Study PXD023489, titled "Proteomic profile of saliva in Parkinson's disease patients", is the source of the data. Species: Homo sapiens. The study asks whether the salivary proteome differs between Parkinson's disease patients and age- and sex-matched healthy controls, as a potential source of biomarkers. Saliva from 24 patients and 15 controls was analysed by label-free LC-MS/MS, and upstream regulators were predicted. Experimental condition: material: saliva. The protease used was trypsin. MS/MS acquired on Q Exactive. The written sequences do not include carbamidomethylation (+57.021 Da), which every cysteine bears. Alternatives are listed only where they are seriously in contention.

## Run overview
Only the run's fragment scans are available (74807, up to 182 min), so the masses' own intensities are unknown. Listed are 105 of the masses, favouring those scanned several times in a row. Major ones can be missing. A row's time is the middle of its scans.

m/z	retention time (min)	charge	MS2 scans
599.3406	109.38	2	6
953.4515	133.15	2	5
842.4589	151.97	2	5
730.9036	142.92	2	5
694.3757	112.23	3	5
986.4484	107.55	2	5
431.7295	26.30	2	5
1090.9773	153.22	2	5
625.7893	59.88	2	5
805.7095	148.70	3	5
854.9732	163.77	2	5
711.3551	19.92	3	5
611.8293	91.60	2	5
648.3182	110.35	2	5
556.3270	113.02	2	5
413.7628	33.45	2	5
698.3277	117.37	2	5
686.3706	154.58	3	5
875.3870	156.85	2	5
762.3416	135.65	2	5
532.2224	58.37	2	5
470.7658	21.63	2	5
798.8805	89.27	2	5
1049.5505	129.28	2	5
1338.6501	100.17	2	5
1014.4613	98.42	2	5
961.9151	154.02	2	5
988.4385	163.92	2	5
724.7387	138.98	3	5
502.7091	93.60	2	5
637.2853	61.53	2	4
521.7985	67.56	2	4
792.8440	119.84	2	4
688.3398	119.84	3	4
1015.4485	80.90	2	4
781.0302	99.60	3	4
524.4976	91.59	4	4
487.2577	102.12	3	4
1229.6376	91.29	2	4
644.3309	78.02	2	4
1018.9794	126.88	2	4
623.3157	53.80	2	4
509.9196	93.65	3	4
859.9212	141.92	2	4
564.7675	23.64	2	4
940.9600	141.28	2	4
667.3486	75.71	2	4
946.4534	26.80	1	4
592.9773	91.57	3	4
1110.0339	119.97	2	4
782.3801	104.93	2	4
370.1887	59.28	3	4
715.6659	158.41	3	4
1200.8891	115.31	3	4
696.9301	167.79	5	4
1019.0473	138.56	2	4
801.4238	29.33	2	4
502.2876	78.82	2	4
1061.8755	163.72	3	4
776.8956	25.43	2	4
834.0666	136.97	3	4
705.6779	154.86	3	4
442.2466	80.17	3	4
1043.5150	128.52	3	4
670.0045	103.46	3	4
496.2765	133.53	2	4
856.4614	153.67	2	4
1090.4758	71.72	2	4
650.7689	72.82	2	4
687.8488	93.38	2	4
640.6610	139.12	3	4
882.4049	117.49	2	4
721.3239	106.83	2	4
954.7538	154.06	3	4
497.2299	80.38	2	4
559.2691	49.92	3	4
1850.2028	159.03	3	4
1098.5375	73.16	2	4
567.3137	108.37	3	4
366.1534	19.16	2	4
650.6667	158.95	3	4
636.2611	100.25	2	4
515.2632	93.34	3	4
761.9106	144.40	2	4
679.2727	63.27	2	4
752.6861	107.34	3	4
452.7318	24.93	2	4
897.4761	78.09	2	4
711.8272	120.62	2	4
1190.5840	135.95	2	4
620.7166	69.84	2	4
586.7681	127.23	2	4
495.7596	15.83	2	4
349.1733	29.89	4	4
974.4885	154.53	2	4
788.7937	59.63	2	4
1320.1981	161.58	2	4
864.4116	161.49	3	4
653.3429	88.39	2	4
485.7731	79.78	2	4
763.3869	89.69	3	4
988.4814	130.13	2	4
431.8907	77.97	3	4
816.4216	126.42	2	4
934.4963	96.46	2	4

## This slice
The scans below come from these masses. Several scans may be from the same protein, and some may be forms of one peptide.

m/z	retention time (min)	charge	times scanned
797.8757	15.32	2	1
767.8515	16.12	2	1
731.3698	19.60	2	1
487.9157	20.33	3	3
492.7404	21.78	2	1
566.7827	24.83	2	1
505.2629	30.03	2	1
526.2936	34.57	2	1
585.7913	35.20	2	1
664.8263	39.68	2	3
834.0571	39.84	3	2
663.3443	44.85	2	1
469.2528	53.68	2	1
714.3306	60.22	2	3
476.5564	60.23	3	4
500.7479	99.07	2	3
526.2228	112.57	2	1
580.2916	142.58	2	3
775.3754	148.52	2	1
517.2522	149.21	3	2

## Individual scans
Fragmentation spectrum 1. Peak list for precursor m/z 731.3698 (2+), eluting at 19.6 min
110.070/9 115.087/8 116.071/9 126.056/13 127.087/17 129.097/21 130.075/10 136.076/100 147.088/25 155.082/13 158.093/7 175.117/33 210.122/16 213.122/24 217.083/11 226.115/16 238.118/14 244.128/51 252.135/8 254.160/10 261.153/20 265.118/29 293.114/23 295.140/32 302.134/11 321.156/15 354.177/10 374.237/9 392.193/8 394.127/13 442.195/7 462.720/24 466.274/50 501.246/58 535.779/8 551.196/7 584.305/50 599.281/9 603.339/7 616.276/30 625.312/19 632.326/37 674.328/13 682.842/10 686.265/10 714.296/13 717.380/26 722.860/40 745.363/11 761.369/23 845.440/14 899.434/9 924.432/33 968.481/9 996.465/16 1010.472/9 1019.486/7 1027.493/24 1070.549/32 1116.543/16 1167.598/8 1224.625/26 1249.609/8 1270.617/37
Assignments: 158.093 y1-NH3, 175.117 y1, 392.193 y3-NH3, 717.380 y7, 722.860 parent-NH3²⁺, 745.363 b7, 899.434 b9
Potential peptides:
1. MGARTEVGPGPFSR - weak, 60%
Protein: Immunoglobulin superfamily DCC subclass member 4 (IGDCC4, Q8TDY8), if the peptide is right

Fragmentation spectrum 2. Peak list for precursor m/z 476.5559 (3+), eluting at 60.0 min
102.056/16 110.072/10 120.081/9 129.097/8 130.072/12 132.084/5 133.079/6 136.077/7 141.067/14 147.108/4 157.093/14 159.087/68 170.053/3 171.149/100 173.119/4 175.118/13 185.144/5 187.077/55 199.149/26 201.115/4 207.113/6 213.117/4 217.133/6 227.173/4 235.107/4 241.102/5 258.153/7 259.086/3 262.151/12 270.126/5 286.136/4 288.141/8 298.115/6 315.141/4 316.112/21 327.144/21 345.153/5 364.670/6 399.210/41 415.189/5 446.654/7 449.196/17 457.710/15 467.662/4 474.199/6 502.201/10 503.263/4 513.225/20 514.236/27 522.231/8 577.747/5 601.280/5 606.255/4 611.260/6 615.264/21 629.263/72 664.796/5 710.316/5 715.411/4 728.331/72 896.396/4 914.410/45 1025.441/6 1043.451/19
Assignments: 102.056 imm(E), 110.072 imm(H), 171.149 a2, 175.118 y1, 262.151 y2, 316.112 GEE internal, 364.670 y6²⁺, 399.210 y3, 449.196 y7-NH3²⁺, 457.710 y7²⁺, 513.225 y8-H2O²⁺, 514.236 y4, 522.231 y8²⁺, 577.747 y9-H2O²⁺, 606.255 y10-H2O²⁺, 615.264 y10²⁺, 629.263 y5, 664.796 y11²⁺, 710.316 y6-H2O, 728.331 y6, 896.396 y7-H2O, 1025.441 y8-H2O, 1043.451 y8
Potential peptides:
1. VVGEEWVDDHSR - very strong, 99%
Protein: Cornulin (CRNN, Q9UBG3)

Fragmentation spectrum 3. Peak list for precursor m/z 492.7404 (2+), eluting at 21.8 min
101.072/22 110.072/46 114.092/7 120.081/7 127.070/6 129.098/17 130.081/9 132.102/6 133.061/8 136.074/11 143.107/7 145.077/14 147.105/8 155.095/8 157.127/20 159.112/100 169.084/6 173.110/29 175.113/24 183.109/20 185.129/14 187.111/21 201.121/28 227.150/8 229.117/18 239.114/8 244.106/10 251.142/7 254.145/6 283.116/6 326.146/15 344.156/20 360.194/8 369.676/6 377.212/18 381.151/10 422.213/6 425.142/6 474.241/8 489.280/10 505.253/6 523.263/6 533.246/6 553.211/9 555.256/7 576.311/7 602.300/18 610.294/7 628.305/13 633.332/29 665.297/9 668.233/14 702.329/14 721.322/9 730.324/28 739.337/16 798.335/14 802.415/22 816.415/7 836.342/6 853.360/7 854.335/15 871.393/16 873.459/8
Assignments: 101.072 imm(Q), 110.072 imm(H), 201.121 a2, 229.117 b2, 326.146 y3-H2O, 344.156 y3, 369.676 y7-H2O²⁺, 422.213 GNLH internal, 610.294 y6-H2O, 628.305 y6, 739.337 y7-NH3, 871.393 y8
Potential peptides:
1. LDQGNLHTS - very strong, 98%
Protein: Cornulin (CRNN, Q9UBG3)

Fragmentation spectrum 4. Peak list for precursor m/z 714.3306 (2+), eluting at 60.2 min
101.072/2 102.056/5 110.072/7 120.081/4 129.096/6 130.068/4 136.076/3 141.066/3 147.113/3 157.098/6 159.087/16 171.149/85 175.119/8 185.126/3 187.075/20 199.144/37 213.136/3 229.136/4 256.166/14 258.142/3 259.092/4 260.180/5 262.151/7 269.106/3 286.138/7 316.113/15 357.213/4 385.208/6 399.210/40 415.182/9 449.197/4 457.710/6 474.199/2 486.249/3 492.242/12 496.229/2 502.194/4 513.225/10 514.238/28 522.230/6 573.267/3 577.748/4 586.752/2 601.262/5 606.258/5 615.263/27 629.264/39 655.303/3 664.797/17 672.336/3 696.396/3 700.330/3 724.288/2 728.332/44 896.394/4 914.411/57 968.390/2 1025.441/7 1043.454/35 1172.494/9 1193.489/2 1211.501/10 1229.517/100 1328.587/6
Same neutral mass as scan 2, in a different charge state and at about the same time. Recurring here: scan 2's y4, y5, y6, y7²⁺, y8, y8²⁺, y10²⁺ and y11²⁺.
Assignments: 102.056 imm(E), 110.072 imm(H), 157.098 VG internal, 171.149 a2, 175.119 y1, 199.144 b2, 256.166 b3, 259.092 EE internal, 262.151 y2, 286.138 VGE internal, 316.113 GEE internal, 357.213 a4, 385.208 b4, 399.210 y3, 415.182 VGEE internal, 449.197 y7-NH3²⁺, 457.710 y7²⁺, 496.229 y4-H2O, 502.194 GEEW internal, 513.225 y8-H2O²⁺, 514.238 y4, 522.230 y8²⁺, 577.748 y9-H2O²⁺, 586.752 y9²⁺, 606.258 y10-H2O²⁺, 615.263 y10²⁺, 629.264 y5, 664.797 y11²⁺, 672.336 a6, 700.330 b6, 728.332 y6, 896.394 y7-H2O, 1025.441 y8-H2O, 1043.454 y8, 1172.494 y9, 1211.501 y10-H2O, 1229.517 y10, 1328.587 y11
Potential peptides:
1. VVGEEWVDDHSR - very strong, 99%
Protein: Cornulin (CRNN, Q9UBG3)

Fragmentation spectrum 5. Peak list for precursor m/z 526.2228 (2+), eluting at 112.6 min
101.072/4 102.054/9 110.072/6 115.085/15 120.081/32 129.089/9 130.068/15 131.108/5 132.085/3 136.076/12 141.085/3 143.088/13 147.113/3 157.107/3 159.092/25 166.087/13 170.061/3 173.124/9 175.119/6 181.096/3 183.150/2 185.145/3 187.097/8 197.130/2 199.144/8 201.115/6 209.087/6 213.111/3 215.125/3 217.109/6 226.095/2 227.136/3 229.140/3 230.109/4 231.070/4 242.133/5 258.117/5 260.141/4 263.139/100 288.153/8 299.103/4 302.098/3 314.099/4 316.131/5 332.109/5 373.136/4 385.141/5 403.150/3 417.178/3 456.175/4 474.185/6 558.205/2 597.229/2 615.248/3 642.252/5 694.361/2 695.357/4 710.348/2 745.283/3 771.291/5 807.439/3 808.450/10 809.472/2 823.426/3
Assignments: 102.054 imm(E), 115.085 a2, 120.081 imm(F), 159.092 imm(W), 166.087 y1, 263.139 y2, 302.098 ADD internal, 314.099 DDT-H2O internal, 316.131 WE internal, 332.109 DDT internal, 373.136 b4, 417.178 TWE internal, 456.175 b5-H2O, 474.185 b5, 642.252 b6-H2O, 771.291 b7-H2O
Potential peptides:
1. AADDTWEPF - very strong, 98%
Protein: Transthyretin (TTR, P02766)

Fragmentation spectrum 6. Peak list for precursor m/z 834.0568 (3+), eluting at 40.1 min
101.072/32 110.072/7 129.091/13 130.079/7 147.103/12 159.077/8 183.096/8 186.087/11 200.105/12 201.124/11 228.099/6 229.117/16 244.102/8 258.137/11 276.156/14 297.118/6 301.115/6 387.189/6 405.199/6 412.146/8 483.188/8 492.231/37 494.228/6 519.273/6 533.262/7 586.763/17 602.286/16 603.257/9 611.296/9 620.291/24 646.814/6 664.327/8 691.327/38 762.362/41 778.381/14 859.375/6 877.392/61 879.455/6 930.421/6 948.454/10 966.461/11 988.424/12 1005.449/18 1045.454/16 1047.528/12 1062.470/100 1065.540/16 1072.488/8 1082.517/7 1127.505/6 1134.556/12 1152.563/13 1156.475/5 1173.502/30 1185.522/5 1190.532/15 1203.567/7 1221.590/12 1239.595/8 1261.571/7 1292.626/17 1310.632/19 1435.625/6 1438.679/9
Assignments: 101.072 imm(Q), 110.072 imm(H), 159.077 SA internal, 186.087 QG internal, 201.124 a2, 229.117 b2, 276.156 y2, 301.115 DQG internal, 387.189 y3-H2O, 405.199 y3, 492.231 y4, 494.228 y9-H2O²⁺, 533.262 b10²⁺, 586.763 y11-H2O²⁺, 602.286 y5-H2O, 603.257 y5-NH3, 611.296 b12-H2O²⁺, 620.291 y5, 646.814 b13-H2O²⁺, 691.327 y6, 762.362 y7, 778.381 b7, 859.375 y8-H2O, 877.392 y8, 930.421 y18²⁺, 948.454 b9-H2O, 966.461 b9, 988.424 y9-NH3, 1005.449 y9, 1045.454 y10-NH3, 1047.528 b10-H2O, 1062.470 y10, 1065.540 b10, 1072.488 y21²⁺, 1127.505 y22-H2O²⁺, 1134.556 b11-H2O, 1152.563 b11, 1173.502 y11-NH3, 1185.522 y23-NH3²⁺, 1190.532 y11, 1221.590 b12-H2O, 1239.595 b12, 1261.571 y12, 1292.626 b13-H2O, 1310.632 b13, 1435.625 y14, 1438.679 b14
Potential peptides:
1. LDQGNLHTSVSSAQGQDAAQSEEK - very strong, 99%
Protein: Cornulin (CRNN, Q9UBG3)

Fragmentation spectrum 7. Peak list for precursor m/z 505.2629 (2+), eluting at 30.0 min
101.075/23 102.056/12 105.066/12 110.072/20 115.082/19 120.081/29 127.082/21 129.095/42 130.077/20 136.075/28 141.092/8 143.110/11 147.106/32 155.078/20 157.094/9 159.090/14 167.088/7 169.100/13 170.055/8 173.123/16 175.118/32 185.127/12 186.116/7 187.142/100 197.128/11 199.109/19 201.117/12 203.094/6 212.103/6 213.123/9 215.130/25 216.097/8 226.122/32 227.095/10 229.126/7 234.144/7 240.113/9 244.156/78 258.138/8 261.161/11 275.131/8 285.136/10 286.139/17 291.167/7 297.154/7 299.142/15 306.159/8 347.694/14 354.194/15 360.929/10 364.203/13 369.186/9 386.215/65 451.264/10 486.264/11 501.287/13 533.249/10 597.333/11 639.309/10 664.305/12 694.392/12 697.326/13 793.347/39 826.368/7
Assignments: none
Potential peptides: no peptide assigned

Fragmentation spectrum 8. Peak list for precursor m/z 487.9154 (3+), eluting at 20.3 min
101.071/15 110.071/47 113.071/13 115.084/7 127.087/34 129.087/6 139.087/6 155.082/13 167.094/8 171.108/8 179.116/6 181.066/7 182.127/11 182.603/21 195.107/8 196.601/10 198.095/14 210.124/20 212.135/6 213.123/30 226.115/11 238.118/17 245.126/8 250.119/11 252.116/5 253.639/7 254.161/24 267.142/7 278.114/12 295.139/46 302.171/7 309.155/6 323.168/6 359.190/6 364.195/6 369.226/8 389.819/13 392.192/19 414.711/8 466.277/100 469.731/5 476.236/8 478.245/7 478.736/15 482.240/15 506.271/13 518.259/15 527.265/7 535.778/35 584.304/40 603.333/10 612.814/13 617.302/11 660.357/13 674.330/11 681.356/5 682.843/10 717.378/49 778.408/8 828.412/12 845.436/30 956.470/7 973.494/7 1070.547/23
Assignments: 196.601 y3-NH3²⁺, 245.126 y2-NH3, 253.639 y4²⁺, 359.190 y7²⁺, 392.192 y3-NH3, 469.731 b10-H2O²⁺, 478.736 b10²⁺, 482.240 parent-NH3³⁺, 506.271 y4, 518.259 b11-H2O²⁺, 527.265 b11²⁺, 660.357 y6, 717.378 y7, 956.470 b10
Potential peptides:
1. MGARTEVGPGPFSR - strong, 90%
Protein: Immunoglobulin superfamily DCC subclass member 4 (IGDCC4, Q8TDY8)

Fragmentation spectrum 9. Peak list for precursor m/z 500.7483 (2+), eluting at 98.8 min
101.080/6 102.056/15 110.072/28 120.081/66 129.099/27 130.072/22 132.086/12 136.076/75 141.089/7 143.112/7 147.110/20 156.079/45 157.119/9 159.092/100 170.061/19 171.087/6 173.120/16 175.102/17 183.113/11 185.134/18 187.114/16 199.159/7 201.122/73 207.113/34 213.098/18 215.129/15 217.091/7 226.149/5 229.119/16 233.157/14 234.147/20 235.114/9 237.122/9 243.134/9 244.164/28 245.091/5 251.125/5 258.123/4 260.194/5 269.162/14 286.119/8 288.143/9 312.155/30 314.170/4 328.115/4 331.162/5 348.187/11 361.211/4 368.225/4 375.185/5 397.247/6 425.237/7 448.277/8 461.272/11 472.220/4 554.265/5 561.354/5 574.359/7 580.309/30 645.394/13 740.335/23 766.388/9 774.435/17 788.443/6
Assignments: 110.072 imm(H), 136.076 imm(Y), 156.079 y1, 159.092 imm(W), 207.113 a2, 269.162 y2, 312.155 PDV internal, 368.225 y3, 425.237 PDVI internal, 580.309 y5, 766.388 y6
Potential peptides:
1. AYWPDVIH - moderate, 75%
Protein: Ribonuclease T2 (RNASET2, O00584), if the peptide is right

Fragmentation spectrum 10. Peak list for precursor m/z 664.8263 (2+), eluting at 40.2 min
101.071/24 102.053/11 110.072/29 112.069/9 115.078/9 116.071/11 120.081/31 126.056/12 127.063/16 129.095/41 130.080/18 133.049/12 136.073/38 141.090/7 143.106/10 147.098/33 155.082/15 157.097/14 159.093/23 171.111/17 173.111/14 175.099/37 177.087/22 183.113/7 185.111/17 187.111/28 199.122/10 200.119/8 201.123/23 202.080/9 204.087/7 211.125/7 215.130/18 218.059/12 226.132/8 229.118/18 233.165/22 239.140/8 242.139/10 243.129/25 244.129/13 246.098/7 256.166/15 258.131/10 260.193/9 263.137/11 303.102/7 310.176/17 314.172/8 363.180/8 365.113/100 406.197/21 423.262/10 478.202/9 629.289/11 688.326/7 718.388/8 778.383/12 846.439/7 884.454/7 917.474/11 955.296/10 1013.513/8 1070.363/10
Assignments: 101.071 imm(Q), 110.072 imm(H), 177.087 y2, 201.123 a2, 229.118 b2, 688.326 y7, 778.383 b7
Potential peptides:
1. LDQGNLHTSVSSA - moderate, 70%
Protein: Cornulin (CRNN, Q9UBG3), if the peptide is right

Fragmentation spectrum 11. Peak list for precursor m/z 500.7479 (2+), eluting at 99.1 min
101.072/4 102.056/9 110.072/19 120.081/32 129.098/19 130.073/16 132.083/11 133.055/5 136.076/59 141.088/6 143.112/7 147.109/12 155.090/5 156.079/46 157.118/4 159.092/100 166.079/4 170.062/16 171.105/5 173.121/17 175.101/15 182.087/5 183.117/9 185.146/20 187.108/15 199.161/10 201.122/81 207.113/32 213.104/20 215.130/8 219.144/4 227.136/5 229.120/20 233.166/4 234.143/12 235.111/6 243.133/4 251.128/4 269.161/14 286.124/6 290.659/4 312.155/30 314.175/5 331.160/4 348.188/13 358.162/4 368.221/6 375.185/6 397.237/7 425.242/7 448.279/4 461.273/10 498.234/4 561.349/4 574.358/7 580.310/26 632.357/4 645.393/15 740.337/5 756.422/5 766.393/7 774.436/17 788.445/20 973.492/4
Assignments: none
Potential peptides: unidentified

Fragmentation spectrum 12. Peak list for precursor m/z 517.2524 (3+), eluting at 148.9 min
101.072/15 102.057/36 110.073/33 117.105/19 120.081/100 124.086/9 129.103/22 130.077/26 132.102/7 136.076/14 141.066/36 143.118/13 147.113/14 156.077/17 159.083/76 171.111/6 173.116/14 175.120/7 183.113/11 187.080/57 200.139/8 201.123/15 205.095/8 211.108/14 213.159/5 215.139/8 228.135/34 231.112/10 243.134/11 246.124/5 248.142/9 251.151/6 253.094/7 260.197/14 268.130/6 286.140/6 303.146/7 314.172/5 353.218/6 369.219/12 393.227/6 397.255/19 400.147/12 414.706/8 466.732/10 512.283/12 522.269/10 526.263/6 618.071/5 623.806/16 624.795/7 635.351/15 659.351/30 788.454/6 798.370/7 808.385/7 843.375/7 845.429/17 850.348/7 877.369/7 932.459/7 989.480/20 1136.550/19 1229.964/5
Assignments: 101.072 imm(Q), 110.073 imm(H), 120.081 imm(F), 129.103 y1-H2O, 147.113 y1, 260.197 y2, 268.130 b3-H2O, 286.140 b3, 397.255 y3, 414.706 y6-NH3²⁺, 466.732 y7²⁺, 512.283 y4, 623.806 y10-H2O²⁺, 659.351 y5, 845.429 y6, 932.459 y7, 989.480 y8, 1136.550 y9
Potential peptides:
1. GEVQFGSWFDHIK - very strong, 99%
Protein: Sulfotransferase 2B1 (SULT2B1, O00204)

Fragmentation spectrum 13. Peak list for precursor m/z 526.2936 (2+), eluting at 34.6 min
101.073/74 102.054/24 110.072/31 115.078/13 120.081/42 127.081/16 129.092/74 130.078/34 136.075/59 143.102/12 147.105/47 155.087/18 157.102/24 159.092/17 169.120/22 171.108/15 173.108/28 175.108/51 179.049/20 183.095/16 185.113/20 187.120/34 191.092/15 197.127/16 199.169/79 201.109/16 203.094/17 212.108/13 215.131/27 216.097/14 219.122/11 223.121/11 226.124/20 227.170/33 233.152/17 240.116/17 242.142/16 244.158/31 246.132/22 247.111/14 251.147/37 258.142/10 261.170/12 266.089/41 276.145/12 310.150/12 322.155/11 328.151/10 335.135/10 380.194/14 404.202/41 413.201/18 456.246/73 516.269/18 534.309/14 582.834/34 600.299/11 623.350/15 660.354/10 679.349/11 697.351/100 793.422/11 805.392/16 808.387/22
Assignments: 404.202 y8-H2O²⁺, 413.201 y8²⁺, 456.246 y4, 600.299 y6, 679.349 y7-H2O, 697.351 y7, 808.387 y8-NH3
Potential peptides:
1. LLQPGSPPDK - moderate, 75%
Protein: Acylamino-acid-releasing enzyme (APEH, P13798), if the peptide is right

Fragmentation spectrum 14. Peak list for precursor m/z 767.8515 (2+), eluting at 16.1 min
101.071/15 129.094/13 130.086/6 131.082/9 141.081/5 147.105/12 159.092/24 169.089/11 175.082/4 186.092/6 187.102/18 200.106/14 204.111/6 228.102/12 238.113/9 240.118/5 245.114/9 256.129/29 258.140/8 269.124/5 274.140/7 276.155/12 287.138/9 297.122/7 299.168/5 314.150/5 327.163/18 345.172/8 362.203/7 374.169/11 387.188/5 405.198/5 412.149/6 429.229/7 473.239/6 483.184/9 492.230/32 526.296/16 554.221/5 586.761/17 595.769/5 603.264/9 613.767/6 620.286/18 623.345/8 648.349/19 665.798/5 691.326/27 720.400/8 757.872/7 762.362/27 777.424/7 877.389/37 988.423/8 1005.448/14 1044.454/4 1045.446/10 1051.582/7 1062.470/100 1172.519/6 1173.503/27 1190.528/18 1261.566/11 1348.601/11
Against scan 6, the neutral mass is about 965.46 Da lighter. Recurring here: that scan's y5, y6, y7, y8, y9, y10, y11 and y12. Moved by the same mass: that scan's b12 to 274.140 (b3 here).
Assignments: 101.071 imm(Q), 130.086 y1-NH3, 256.129 b3-H2O, 269.124 SAQ-H2O internal, 274.140 b3, 276.155 y2, 287.138 SAQ internal, 327.163 b4-H2O, 374.169 SSAQ internal, 387.188 y3-H2O, 405.198 y3, 473.239 b5, 492.230 y4, 586.761 y11-H2O²⁺, 595.769 y11²⁺, 603.264 y5-NH3, 620.286 y5, 665.798 y13-H2O²⁺, 691.326 y6, 762.362 y7, 877.389 y8, 988.423 y9-NH3, 1005.448 y9, 1044.454 y10-H2O, 1045.446 y10-NH3, 1062.470 y10, 1172.519 y11-H2O, 1173.503 y11-NH3, 1190.528 y11, 1261.566 y12, 1348.601 y13
Potential peptides:
1. VSSAQGQDAAQSEEK - very strong, 99%
Protein: Cornulin (CRNN, Q9UBG3)

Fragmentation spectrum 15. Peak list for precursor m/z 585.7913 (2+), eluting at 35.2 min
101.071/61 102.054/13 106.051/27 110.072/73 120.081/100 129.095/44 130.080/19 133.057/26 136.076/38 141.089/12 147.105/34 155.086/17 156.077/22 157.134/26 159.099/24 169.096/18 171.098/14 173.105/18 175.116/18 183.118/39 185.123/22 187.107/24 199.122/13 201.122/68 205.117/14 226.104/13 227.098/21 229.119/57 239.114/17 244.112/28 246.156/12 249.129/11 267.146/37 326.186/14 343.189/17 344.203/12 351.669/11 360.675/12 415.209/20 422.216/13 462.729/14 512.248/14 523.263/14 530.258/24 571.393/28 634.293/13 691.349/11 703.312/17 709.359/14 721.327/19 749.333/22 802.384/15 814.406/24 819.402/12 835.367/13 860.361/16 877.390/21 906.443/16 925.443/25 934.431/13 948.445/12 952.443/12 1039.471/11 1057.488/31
Against scan 3, the neutral mass is about 186.10 Da heavier. The peaks in common include scan 3's b2. Moved by the same mass: scan 3's y3 to 530.258 (y5 here), y6 to 814.406 (y8 here), y8 to 1057.488 (y10 here).
Assignments: 101.071 imm(Q), 106.051 y1, 110.072 imm(H), 187.107 y2-H2O, 201.122 a2, 205.117 y2, 229.119 b2, 422.216 GNLH internal, 462.729 y9-H2O²⁺, 512.248 y5-H2O, 530.258 y5, 814.406 y8, 925.443 y9-NH3, 948.445 b9-H2O, 1039.471 y10-H2O, 1057.488 y10
Potential peptides:
1. LDQGNLHTSVS - very strong, 99%
Protein: Cornulin (CRNN, Q9UBG3)

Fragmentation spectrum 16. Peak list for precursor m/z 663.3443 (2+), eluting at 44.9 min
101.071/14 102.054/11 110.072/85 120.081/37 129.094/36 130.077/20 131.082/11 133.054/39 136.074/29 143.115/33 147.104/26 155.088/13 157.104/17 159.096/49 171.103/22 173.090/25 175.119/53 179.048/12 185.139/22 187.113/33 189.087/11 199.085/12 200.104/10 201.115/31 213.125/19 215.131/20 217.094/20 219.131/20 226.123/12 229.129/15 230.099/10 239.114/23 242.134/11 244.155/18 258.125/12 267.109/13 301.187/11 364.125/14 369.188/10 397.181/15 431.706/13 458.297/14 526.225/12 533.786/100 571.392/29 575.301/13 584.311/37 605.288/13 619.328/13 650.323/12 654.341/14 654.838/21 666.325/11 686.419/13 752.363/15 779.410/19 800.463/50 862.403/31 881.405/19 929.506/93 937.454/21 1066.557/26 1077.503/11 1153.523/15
Assignments: 102.054 imm(E), 110.072 imm(H), 131.082 a2, 175.119 y1, 369.188 a4, 397.181 b4, 526.225 b5, 533.786 y9²⁺, 571.392 y5, 575.301 y10-H2O²⁺, 584.311 y10²⁺, 654.341 parent-H2O²⁺, 654.838 parent-NH3²⁺, 686.419 y6, 800.463 y7, 929.506 y8, 1066.557 y9
Potential peptides:
1. SATHENDIALVR - very strong, 99%
Protein: Transmembrane protease serine 11D (TMPRSS11D, O60235)

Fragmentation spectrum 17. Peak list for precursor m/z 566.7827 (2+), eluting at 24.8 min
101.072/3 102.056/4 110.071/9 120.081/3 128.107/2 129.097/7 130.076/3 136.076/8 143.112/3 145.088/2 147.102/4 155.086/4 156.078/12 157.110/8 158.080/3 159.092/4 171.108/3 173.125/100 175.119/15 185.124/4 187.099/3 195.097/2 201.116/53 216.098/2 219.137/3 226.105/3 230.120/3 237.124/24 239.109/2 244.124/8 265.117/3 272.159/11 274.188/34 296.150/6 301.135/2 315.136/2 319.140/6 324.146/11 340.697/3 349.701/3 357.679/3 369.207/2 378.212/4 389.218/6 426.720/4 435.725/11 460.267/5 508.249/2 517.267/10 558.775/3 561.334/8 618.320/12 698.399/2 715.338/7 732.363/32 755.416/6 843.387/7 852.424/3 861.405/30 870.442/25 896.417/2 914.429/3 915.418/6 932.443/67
Assignments: 101.072 imm(Q), 102.056 imm(E), 157.110 y1-H2O, 175.119 y1, 216.098 NT internal, 272.159 b3, 274.188 y2, 357.679 y6-H2O²⁺, 389.218 y3, 517.267 y4, 618.320 y5, 715.338 y6-NH3, 732.363 y6, 843.387 y7-H2O, 861.405 y7, 914.429 y8-H2O, 915.418 y8-NH3, 932.443 y8
Potential peptides:
1. SLAENTQDVR - very strong, 99%
Protein: Sulfotransferase 2B1 (SULT2B1, O00204)

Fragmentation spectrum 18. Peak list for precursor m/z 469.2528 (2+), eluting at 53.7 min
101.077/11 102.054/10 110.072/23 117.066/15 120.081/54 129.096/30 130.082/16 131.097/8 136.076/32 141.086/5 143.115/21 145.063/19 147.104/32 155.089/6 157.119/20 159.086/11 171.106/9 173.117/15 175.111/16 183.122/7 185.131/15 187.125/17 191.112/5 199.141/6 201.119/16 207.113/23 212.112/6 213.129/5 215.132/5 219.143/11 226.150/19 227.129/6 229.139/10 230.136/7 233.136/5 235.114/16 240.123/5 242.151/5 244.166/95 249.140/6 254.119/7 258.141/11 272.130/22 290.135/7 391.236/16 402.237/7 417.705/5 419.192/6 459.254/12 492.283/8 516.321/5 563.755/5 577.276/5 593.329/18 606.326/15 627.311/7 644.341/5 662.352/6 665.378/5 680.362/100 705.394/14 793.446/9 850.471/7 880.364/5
Assignments: 117.066 a2, 120.081 imm(F), 145.063 b2, 244.166 y2, 290.135 STT internal, 391.236 y3, 492.283 y4, 593.329 y5, 662.352 y6-H2O, 680.362 y6, 793.446 y7, 850.471 y8
Potential peptides:
1. SGISTTFPK - very strong, 99%
Protein: Transmembrane protease serine 11D (TMPRSS11D, O60235)

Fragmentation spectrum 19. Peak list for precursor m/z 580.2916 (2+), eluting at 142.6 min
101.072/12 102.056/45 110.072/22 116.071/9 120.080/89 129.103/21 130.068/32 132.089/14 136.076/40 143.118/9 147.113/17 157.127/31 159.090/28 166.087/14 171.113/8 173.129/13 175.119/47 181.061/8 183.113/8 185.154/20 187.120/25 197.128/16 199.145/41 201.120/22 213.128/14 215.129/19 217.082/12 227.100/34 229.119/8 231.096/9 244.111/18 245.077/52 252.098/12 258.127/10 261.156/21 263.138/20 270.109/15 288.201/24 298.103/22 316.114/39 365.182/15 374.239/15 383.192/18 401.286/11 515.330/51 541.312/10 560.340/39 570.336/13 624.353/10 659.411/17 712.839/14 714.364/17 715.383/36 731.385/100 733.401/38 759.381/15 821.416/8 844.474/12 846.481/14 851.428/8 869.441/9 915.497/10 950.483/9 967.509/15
Assignments: 102.056 imm(E), 129.103 y1-H2O, 147.113 y1, 217.082 a2, 245.077 b2, 298.103 b3-H2O, 316.114 b3, 714.364 y6-NH3, 731.385 y6, 844.474 y7
Potential peptides:
1. DEALREAMPK - very weak, 30%
Protein: Heme-binding protein 1 (HEBP1, Q9NRV9), if the peptide is right

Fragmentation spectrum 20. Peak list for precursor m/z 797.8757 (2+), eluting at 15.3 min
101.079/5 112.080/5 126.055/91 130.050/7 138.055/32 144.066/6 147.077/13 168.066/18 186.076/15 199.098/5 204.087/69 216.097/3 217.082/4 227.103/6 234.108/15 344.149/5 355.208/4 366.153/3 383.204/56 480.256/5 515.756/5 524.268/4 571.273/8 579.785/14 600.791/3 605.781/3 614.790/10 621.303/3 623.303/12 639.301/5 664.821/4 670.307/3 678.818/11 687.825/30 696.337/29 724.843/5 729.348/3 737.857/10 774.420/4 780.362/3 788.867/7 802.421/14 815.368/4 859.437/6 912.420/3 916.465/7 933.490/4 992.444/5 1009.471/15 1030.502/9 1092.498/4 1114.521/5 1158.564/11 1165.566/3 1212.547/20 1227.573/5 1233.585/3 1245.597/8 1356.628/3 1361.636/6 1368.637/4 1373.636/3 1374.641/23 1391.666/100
Assignments: none
Potential peptides: unidentified

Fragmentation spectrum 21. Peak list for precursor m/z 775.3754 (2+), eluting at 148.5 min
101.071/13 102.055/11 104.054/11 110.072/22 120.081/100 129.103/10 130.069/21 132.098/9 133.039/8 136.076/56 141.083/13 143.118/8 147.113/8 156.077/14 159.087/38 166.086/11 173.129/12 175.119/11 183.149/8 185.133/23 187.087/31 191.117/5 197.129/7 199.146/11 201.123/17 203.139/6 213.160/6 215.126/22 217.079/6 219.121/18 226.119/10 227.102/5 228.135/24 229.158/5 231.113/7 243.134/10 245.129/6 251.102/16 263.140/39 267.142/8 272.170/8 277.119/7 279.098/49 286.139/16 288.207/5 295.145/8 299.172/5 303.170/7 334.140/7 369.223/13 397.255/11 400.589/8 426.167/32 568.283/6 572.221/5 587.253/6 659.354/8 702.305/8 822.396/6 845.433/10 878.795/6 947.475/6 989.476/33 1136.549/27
The same neutral mass as scan 12, at another charge and at about the same time. Shared peaks include that scan's b3, y1, y3, y5, y6, y8 and y9.
Assignments: 101.071 imm(Q), 102.055 imm(E), 110.072 imm(H), 120.081 imm(F), 129.103 y1-H2O, 147.113 y1, 286.139 b3, 397.255 y3, 659.354 y5, 845.433 y6, 989.476 y8, 1136.549 y9
Potential peptides:
1. GEVQFGSWFDHIK - very strong, 99%
Protein: Sulfotransferase 2B1 (SULT2B1, O00204)

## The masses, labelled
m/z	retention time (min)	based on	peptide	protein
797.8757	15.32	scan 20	unknown	-
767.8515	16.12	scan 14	VSSAQGQDAAQSEEK	CRNN
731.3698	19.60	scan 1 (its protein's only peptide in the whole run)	MGARTEVGPGPFSR (uncertain)	IGDCC4, if the peptide is right (rests on one peptide)
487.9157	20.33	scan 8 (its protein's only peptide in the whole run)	MGARTEVGPGPFSR	IGDCC4 (rests on one peptide)
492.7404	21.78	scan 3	LDQGNLHTS	CRNN
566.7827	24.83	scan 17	SLAENTQDVR	SULT2B1
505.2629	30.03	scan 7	unknown	-
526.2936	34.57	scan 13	LLQPGSPPDK (uncertain)	APEH, if the peptide is right
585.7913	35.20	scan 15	LDQGNLHTSVS	CRNN
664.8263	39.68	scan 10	LDQGNLHTSVSSA (uncertain)	CRNN, if the peptide is right
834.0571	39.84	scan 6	LDQGNLHTSVSSAQGQDAAQSEEK	CRNN
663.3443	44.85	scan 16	SATHENDIALVR	TMPRSS11D
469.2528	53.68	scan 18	SGISTTFPK	TMPRSS11D
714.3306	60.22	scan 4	VVGEEWVDDHSR	CRNN
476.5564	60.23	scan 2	VVGEEWVDDHSR	CRNN
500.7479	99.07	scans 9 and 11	AYWPDVIH (uncertain)	RNASET2, if the peptide is right
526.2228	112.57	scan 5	AADDTWEPF	TTR
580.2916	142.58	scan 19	DEALREAMPK (only a guess)	HEBP1, if the peptide is right
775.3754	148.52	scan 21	GEVQFGSWFDHIK	SULT2B1
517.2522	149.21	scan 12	GEVQFGSWFDHIK	SULT2B1

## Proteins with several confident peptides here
- Scans 2, 3, 4, 6, 14 and 15: 5 peptides of Cornulin (CRNN, Q9UBG3). These scans cover residues 437-448 and 455-478 of its 495 residues. Scan 10 may belong here too.
- Scans 12, 17 and 21: 2 peptides of Sulfotransferase 2B1 (SULT2B1, O00204). These scans cover residues 50-59 and 182-194 of its 365 residues.
- Scans 16 and 18: 2 peptides of Transmembrane protease serine 11D (TMPRSS11D, O60235). These scans cover residues 242-250 and 266-277 of its 418 residues.